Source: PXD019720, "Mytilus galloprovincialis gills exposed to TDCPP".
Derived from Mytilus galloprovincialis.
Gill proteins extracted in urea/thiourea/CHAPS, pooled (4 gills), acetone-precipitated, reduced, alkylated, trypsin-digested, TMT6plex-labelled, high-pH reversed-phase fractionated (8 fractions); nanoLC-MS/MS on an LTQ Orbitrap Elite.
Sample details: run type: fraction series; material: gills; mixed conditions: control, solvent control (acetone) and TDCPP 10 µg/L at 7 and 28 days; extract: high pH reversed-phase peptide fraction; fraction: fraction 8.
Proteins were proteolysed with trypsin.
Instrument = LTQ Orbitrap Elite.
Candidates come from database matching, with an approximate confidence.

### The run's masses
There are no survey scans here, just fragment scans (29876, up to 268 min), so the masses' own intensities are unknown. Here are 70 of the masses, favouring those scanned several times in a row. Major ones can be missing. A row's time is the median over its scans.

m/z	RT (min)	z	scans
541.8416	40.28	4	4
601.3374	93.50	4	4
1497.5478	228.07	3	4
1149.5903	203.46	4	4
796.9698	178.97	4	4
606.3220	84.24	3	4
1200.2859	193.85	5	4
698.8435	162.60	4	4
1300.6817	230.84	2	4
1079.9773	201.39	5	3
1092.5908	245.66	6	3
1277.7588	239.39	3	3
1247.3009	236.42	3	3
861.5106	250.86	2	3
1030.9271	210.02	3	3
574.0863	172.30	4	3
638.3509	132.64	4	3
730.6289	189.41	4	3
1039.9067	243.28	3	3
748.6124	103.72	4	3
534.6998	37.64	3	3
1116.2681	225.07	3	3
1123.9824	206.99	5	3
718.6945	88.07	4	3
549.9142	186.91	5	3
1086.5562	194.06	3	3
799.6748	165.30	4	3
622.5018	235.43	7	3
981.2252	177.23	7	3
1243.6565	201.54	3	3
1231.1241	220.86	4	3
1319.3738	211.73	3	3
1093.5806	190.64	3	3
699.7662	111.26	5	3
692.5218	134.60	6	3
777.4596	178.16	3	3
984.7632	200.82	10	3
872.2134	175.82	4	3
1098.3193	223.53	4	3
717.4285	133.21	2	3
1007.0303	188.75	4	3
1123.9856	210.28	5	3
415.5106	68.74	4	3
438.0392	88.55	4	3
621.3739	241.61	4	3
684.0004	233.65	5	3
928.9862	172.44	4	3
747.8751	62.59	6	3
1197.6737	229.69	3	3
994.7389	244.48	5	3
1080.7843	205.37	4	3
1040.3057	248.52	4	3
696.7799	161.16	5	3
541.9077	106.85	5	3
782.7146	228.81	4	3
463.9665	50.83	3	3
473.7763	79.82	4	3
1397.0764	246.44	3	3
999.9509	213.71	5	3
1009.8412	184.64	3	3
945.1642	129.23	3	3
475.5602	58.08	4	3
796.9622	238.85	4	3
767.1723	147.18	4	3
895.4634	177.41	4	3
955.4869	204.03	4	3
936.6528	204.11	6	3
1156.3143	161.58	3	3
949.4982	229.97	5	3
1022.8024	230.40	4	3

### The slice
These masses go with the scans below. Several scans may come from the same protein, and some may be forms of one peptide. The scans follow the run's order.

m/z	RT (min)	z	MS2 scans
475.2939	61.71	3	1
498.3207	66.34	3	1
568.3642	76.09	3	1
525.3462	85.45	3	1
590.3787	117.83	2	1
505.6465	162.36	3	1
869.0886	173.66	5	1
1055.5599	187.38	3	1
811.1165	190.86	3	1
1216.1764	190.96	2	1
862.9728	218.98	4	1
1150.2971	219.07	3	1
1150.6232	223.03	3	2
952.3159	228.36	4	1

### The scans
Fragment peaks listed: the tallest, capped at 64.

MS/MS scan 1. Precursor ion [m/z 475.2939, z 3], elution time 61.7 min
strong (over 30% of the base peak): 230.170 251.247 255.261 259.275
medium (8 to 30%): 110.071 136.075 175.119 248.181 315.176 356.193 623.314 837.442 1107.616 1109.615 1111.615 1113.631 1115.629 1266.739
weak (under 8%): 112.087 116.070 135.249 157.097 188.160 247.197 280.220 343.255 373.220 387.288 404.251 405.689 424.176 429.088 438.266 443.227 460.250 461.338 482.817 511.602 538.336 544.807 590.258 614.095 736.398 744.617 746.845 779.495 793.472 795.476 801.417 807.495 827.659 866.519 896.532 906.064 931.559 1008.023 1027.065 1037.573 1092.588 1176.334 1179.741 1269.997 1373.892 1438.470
Top hit: (tmt)-K(tmt)TLYSPTR
Certainty: fairly confident
From: Uncharacterized protein (MGAL_10B041703, A0A8B6CAV2)
Peaks accounted for:
mz,ion
230.170,intact tag
175.119,y1
623.314,y5
837.442,y7
136.075,Imm-Y
356.193,y3-NH3
736.398,y6
460.250,y4
482.817,b4 2+
373.220,y3
112.087,Imm-R-NH3
443.227,y4-NH3

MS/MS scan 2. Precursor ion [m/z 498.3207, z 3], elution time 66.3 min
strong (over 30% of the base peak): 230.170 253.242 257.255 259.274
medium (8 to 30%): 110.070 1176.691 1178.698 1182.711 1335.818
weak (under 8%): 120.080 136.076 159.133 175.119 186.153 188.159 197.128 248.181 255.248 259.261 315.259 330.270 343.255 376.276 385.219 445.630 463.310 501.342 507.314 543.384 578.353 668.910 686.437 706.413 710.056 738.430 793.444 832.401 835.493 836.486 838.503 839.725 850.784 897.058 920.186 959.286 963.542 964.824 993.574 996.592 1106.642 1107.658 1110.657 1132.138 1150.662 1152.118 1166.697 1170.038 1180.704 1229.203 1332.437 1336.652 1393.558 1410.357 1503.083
Top hit: (tmt)-LK(tmt)SQAMK(tmt)
Certainty: fairly confident
From: Major vault protein (MGAL_10B062589, A0A8B6C847)
Peaks accounted for:
mz,ion
230.170,intact tag
376.276,y1
315.259,a1
793.444,y5
507.314,y2
578.353,y3
343.255,b1
706.413,y4

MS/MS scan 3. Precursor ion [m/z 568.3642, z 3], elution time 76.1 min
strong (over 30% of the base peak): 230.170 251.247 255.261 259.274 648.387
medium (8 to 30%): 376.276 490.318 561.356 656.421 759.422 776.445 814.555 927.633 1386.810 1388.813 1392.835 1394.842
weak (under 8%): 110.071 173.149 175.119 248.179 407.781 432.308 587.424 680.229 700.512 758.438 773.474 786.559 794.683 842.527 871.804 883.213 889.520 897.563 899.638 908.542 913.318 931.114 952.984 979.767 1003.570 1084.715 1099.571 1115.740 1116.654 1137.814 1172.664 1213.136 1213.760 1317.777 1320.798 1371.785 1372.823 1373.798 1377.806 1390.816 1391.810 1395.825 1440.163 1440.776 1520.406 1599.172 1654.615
Top hit: (tmt)-K(tmt)LNIQSANK(tmt)
Certainty: confident
From: Uncharacterized protein (MGAL_10B041703, A0A8B6CAV2)
Peaks accounted for:
mz,ion
230.170,intact tag
648.387,y4
776.445,y5
814.555,b3
561.356,y3
759.422,y5-NH3
490.318,y2
376.276,y1
927.633,b4
1003.570,y7
587.424,b1
407.781,b3 2+
786.559,a3
889.520,y6
700.512,b2
1116.654,y8
1213.760,b7
899.638,a4
758.438,y5-H2O

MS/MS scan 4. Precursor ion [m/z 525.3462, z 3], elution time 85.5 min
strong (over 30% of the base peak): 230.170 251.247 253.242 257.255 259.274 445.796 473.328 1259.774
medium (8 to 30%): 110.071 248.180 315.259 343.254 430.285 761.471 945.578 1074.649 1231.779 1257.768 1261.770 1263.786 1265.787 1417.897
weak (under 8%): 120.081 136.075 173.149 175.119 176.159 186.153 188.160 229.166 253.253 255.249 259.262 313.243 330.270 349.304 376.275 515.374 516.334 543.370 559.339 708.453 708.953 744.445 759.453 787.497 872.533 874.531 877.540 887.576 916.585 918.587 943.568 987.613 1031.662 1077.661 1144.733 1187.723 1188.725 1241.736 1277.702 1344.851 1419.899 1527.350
Top hit: (tmt)-LSLSGGK(tmt)PK(tmt)
Certainty: fairly confident
From: Major vault protein (MGAL_10B062589, A0A8B6C847)
Peaks accounted for:
mz,ion
230.170,intact tag
473.328,y2
315.259,a1
430.285,b2
343.254,b1
1231.779,y8
376.275,y1
1031.662,y6
744.445,b6
543.370,b3
516.334,y6 2+
515.374,a3

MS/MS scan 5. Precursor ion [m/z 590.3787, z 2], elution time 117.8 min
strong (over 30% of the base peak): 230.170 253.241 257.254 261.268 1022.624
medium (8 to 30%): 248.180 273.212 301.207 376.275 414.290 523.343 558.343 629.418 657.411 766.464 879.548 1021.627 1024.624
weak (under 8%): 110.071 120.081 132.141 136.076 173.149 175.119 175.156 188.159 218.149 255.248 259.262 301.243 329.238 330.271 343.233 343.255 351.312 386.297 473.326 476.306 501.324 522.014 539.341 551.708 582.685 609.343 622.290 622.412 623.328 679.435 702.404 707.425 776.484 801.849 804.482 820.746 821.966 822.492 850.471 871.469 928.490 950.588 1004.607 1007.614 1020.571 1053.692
Top hit: (tmt)-ALSGVFK(tmt)
Certainty: confident
From: YTH domain-containing protein 1 (MGAL_10B021696, A0A8B6BS58)
Peaks accounted for:
mz,ion
230.170,intact tag
766.464,y5
301.207,b1
523.343,y2
657.411,b5
558.343,b4
879.548,y6
376.275,y1
414.290,b2
273.212,a1
629.418,a5
679.435,y4
804.482,b6
120.081,Imm-F
386.297,a2
501.324,b3
473.326,a3
622.412,y3
776.484,a6

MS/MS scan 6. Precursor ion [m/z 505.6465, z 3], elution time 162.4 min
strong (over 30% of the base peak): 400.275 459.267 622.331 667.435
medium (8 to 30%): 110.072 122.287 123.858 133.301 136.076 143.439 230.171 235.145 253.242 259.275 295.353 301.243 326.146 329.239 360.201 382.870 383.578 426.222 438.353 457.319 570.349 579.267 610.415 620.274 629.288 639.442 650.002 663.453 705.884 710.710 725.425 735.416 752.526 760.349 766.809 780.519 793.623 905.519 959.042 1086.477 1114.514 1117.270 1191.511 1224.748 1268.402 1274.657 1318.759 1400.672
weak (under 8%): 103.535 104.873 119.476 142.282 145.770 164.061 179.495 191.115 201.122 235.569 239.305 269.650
Top hit: (tmt)-VAPIGLLYVGQR
Certainty: confident
From: Protein N-terminal asparagine amidohydrolase (MGAL_10B020285, A0A8B6F376)
Peaks accounted for:
mz,ion
667.435,b5
400.275,b2
622.331,y5
459.267,y4
780.519,b6
735.416,y6
752.526,a6
610.415,b4
136.076,Imm-Y
360.201,y3
329.239,b1
905.519,y8
639.442,a5
230.171,intact tag
301.243,a1

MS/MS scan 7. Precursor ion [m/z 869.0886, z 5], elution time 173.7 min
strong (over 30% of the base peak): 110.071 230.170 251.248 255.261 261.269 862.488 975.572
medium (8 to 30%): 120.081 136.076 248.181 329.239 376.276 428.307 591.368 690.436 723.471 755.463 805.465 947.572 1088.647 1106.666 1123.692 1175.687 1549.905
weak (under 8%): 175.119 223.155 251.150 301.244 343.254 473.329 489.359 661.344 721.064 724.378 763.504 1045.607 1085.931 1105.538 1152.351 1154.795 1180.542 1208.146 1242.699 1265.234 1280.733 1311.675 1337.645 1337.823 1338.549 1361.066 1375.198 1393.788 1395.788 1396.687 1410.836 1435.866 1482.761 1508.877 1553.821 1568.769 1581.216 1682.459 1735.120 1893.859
Top hit: (tmt)-VVYVDGLISVYDK(tmt)ENFNQHLNAQLPFRPHLK(tmt)
Certainty: confident
From: Uncharacterized protein (MGAL_10B041703, A0A8B6CAV2)
Peaks accounted for:
mz,ion
862.488,b6
975.572,b7
230.170,intact tag
110.071,Imm-H
591.368,b3
805.465,b5
120.081,Imm-F
723.471,y4
428.307,b2
376.276,y1
136.076,Imm-Y
690.436,b4
1549.905,y11
1106.666,y7-NH3
329.239,b1
1123.692,y7
1088.647,b8
1175.687,b9
947.572,a7
1208.146,y18-NH3 2+
489.359,y2
301.244,a1
1435.866,y10
223.155,internal-HL-CO
251.150,internal-HL

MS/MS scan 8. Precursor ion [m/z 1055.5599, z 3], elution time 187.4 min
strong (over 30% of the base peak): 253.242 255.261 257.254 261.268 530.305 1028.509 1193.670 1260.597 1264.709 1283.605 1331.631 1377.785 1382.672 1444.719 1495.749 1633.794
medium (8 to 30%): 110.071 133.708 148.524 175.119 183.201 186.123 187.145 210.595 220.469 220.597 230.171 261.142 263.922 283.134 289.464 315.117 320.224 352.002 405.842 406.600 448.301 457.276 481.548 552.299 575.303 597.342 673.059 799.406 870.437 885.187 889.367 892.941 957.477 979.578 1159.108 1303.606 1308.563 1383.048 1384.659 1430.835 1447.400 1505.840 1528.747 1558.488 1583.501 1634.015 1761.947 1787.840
Top hit: (tmt)-FK(tmt)NMVDAIGANTLATMASAGPDQQVR
Certainty: confident
From: Major vault protein (MGAL_10B062589, A0A8B6C847)
Peaks accounted for:
mz,ion
1260.597,y12
1264.709,b7
1331.631,y13
1193.670,b6
1028.509,y10
1444.719,y14
530.305,y4
1495.749,b25 2+
1377.785,b8
1505.840,b10
799.406,y7
175.119,y1
1787.840,y18
957.477,y9
230.171,intact tag
1528.747,y15-NH3
979.578,b4
597.342,b6 2+
870.437,y8

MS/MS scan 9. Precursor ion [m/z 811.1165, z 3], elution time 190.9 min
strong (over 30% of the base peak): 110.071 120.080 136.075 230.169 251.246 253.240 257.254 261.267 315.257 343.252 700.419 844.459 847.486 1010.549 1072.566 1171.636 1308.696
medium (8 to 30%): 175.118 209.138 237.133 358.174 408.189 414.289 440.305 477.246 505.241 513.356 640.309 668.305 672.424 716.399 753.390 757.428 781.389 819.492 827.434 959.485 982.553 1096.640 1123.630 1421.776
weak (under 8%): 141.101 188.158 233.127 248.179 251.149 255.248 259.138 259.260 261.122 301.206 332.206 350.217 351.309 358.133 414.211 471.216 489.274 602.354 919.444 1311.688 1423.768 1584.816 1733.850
Top hit: (tmt)-IPPYFYLHVLDQNLNVTR
Certainty: confident
From: a variant or close relative of Major vault protein (MGAL_10B062589, A0A8B6C847)
Peaks accounted for:
mz,ion
1072.566,y9
110.071,Imm-H
230.169,intact tag
1171.636,y10
700.419,b4
136.075,Imm-Y
847.486,b5
343.252,b1
1308.696,y11
844.459,y7
120.080,Imm-F
1010.549,b6
315.257,a1
505.241,internal-PPYF
1123.630,b7
959.485,y8
668.305,internal-PPYFY
209.138,internal-HV-CO
781.389,internal-PPYFYL
175.118,y1
358.174,internal-PPY
982.553,a6
819.492,a5
827.434,y7-NH3
1421.776,y12
716.399,y6
237.133,internal-HV
408.189,internal-PYF
672.424,a4
440.305,b2
261.122,internal-PY
251.149,internal-LH
233.127,internal-PY-CO
350.217,internal-LHV
489.274,y4
602.354,y5
471.216,internal-LDQN
358.133,internal-DQN
259.138,y2-NH3
414.211,internal-YLH

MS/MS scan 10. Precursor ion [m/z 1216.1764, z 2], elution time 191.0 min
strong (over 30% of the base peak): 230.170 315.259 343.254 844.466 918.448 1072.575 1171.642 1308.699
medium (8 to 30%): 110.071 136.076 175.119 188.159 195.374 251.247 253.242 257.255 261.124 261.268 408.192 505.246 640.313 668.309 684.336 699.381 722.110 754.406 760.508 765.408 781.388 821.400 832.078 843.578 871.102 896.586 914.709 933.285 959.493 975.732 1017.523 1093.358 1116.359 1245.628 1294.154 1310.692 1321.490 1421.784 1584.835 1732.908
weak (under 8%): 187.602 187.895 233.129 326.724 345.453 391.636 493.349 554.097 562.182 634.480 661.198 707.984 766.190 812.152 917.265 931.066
Same neutral mass as scan 9, at another charge and at about the same time. Recurring here: scan 9's b1, y1, y7, y8, y9, y10, y11 and y12.
Top hit: (tmt)-IPPYFYLHVLDQNLNVTR
Certainty: confident
From: a variant or close relative of Major vault protein (MGAL_10B062589, A0A8B6C847)
Peaks accounted for:
mz,ion
230.170,intact tag
844.466,y7
1308.699,y11
1072.575,y9
315.259,a1
1171.642,y10
343.254,b1
1421.784,y12
1584.835,y13
110.071,Imm-H
136.076,Imm-Y
408.192,internal-PYF
668.309,internal-PPYFY
505.246,internal-PPYF
781.388,internal-PPYFYL
959.493,y8
821.400,internal-PYFYLH
684.336,internal-PYFYL
175.119,y1
699.381,y6-NH3

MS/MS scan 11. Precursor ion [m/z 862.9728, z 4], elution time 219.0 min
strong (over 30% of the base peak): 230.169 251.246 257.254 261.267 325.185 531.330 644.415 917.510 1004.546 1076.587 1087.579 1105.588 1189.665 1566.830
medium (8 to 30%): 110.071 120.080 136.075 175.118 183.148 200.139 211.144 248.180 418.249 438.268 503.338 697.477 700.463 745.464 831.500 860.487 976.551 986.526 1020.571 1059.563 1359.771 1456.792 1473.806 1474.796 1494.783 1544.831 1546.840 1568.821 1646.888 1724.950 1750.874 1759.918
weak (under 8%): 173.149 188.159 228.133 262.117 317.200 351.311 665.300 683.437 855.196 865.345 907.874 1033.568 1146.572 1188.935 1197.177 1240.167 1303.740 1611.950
Top hit: (tmt)-STLITDGSTPINLFNTANGLIGGMMPAK(tmt)R
Certainty: confident
From: Major vault protein (MGAL_10B062589, A0A8B6C847)
Peaks accounted for:
mz,ion
1076.587,y8
644.415,b4
1105.588,b9
230.169,intact tag
531.330,b3
1189.665,y9
1087.579,b9-H2O
1566.830,y28 2+
325.185,internal-PIN
1004.546,b8
917.510,b7
120.080,Imm-F
860.487,b6
183.148,internal-PI-CO
1359.771,y11
986.526,b8-H2O
175.118,y1
1059.563,y8-NH3
1473.806,y12
700.463,y4
745.464,b5
200.139,internal-IN-CO
211.144,internal-PI
418.249,b2
438.268,internal-PINL
976.551,a8
503.338,a3
831.500,y5
1456.792,y12-NH3
228.133,internal-IN
683.437,y4-NH3
317.200,b1
262.117,internal-FN

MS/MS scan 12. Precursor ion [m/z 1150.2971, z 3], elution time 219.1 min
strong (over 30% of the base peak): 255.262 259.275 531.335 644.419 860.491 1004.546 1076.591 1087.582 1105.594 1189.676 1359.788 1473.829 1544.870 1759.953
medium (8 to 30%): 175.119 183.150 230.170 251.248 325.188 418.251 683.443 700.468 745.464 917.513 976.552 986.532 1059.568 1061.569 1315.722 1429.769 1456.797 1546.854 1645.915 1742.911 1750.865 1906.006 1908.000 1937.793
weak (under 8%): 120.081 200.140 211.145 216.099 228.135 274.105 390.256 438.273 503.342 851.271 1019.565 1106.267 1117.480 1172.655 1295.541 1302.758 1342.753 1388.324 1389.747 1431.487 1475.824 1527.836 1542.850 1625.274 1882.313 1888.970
Same neutral mass as scan 11, in a different charge state and at about the same time. Recurring here: that scan's b8, b9, y1, y4, y8, y9, y11 and y12.
Top hit: (tmt)-STLITDGSTPINLFNTANGLIGGMMPAK(tmt)R
Certainty: confident
From: Major vault protein (MGAL_10B062589, A0A8B6C847)
Peaks accounted for:
mz,ion
1105.594,b9
1076.591,y8
1759.953,y15
644.419,b4
1004.546,b8
1544.870,y13
1359.788,y11
1087.582,b9-H2O
860.491,b6
1189.676,y9
1473.829,y12
531.335,b3
1645.915,y14
325.188,internal-PIN
1429.769,b12
745.464,b5
230.170,intact tag
986.532,b8-H2O
418.251,b2
1742.911,y15-NH3
976.552,a8
183.150,internal-PI-CO
700.468,y4
1456.797,y12-NH3
1059.568,y8-NH3
683.443,y4-NH3
1315.722,b11
175.119,y1
917.513,b7
503.342,a3
1542.850,b13
1527.836,y13-NH3
1172.655,y20 2+
211.145,internal-PI
1019.565,y7
228.135,internal-IN
438.273,internal-PINL
120.081,Imm-F
1302.758,y10
390.256,a2
216.099,internal-NT
274.105,internal-TDG
1342.753,y11-NH3
200.140,internal-IN-CO

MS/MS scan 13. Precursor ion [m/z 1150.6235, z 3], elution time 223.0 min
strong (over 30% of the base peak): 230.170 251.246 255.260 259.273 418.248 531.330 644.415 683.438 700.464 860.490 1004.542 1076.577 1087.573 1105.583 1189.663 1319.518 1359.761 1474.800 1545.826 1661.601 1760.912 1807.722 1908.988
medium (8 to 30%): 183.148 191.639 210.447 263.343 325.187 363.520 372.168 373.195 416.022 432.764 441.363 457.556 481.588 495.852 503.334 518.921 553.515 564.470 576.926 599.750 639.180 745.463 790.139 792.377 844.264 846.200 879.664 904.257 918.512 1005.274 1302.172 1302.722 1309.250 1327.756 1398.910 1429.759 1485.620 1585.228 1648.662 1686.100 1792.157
Relative to scan 12, this peptide measures about 0.98 Da heavier. Shared peaks include that scan's b6, b8, b9, b12, y4, y8, y9 and y11. Shifted by that mass: that scan's y12 to 1474.800, y13 to 1545.826, y15 to 1760.912.
Top hit: (tmt)-STLITDGSTPINLFNTAN(deam)GLIGGMMPAK(tmt)R
Certainty: confident
From: Major vault protein (MGAL_10B062589, A0A8B6C847)
Peaks accounted for:
mz,ion
1105.583,b9
1760.912,y15
1004.542,b8
1359.761,y11
1189.663,y9
860.490,b6
1087.573,b9-H2O
230.170,intact tag
1076.577,y8
1545.826,y13
700.464,y4
531.330,b3
418.248,b2
683.438,y4-NH3
1474.800,y12
644.415,b4
1429.759,b12
325.187,internal-PIN
745.463,b5
503.334,a3

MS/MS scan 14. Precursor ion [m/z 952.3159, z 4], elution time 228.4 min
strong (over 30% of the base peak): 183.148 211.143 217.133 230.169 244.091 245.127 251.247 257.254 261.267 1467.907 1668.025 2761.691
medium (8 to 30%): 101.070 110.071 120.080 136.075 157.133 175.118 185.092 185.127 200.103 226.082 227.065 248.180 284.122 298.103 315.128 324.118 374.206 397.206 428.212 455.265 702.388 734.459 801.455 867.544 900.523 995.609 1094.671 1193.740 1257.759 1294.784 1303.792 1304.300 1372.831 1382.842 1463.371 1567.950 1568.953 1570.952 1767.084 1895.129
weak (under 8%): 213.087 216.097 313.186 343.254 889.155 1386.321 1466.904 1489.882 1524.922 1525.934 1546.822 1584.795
Top hit: LAQDPFPLYPGEILK(tmt)QVVTPLK(tmt)VVAANSALR
Certainty: confident
From: Major vault protein (MGAL_10B062589, A0A8B6C847)
Peaks accounted for:
mz,ion
2761.691,y22
1467.907,y12
1668.025,y14
230.169,intact tag
1895.129,y16
1568.953,y13
101.070,Imm-Q
120.080,Imm-F
315.128,internal-AQD
900.523,y9
157.133,a2
136.075,Imm-Y
801.455,y8
428.212,b4
175.118,y1
1257.759,y10
284.122,internal-PGE
702.388,y7
867.544,internal-PGEILK(tmt)
1094.671,y26 3+
1767.084,y15
1304.300,y20 2+
374.206,internal-PLY
185.127,b2
1372.831,y22-NH3 2+
1567.950,y25 2+
397.206,internal-PGEI
455.265,internal-PFPL
734.459,y12 2+
313.186,b3

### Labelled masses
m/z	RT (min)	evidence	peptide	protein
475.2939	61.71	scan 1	(tmt)-K(tmt)TLYSPTR	Uncharacterized protein (A0A8B6CAV2)
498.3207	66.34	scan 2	(tmt)-LK(tmt)SQAMK(tmt)	Major vault protein (A0A8B6C847)
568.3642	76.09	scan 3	(tmt)-K(tmt)LNIQSANK(tmt)	Uncharacterized protein (A0A8B6CAV2)
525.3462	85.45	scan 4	(tmt)-LSLSGGK(tmt)PK(tmt)	Major vault protein (A0A8B6C847)
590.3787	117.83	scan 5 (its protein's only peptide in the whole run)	(tmt)-ALSGVFK(tmt)	YTH domain-containing protein 1 (A0A8B6BS58) (rests on one peptide)
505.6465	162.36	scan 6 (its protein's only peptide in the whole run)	(tmt)-VAPIGLLYVGQR	Protein N-terminal asparagine amidohydrolase (A0A8B6F376) (rests on one peptide)
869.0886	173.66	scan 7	(tmt)-VVYVDGLISVYDK(tmt)ENFNQHLNAQLPFRPHLK(tmt)	Uncharacterized protein (A0A8B6CAV2)
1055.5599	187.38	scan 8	(tmt)-FK(tmt)NMVDAIGANTLATMASAGPDQQVR	Major vault protein (A0A8B6C847)
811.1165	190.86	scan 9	(tmt)-IPPYFYLHVLDQNLNVTR	a variant or close relative of Major vault protein (A0A8B6C847)
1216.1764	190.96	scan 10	(tmt)-IPPYFYLHVLDQNLNVTR	a variant or close relative of Major vault protein (A0A8B6C847)
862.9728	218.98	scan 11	(tmt)-STLITDGSTPINLFNTANGLIGGMMPAK(tmt)R	Major vault protein (A0A8B6C847)
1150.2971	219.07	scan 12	(tmt)-STLITDGSTPINLFNTANGLIGGMMPAK(tmt)R	Major vault protein (A0A8B6C847)
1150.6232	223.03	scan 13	(tmt)-STLITDGSTPINLFNTAN(deam)GLIGGMMPAK(tmt)R	Major vault protein (A0A8B6C847)
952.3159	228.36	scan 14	LAQDPFPLYPGEILK(tmt)QVVTPLK(tmt)VVAANSALR	Major vault protein (A0A8B6C847)

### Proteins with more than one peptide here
- Scans 1, 3 and 7: 3 peptides of Uncharacterized protein (MGAL_10B041703, A0A8B6CAV2). These scans cover residues 159-197 and 232-240 of its 250 residues.
- Scans 2, 4, 8, 9, 10, 11, 12, 13 and 14: 6 peptides of Major vault protein (MGAL_10B062589, A0A8B6C847) or of its close relatives.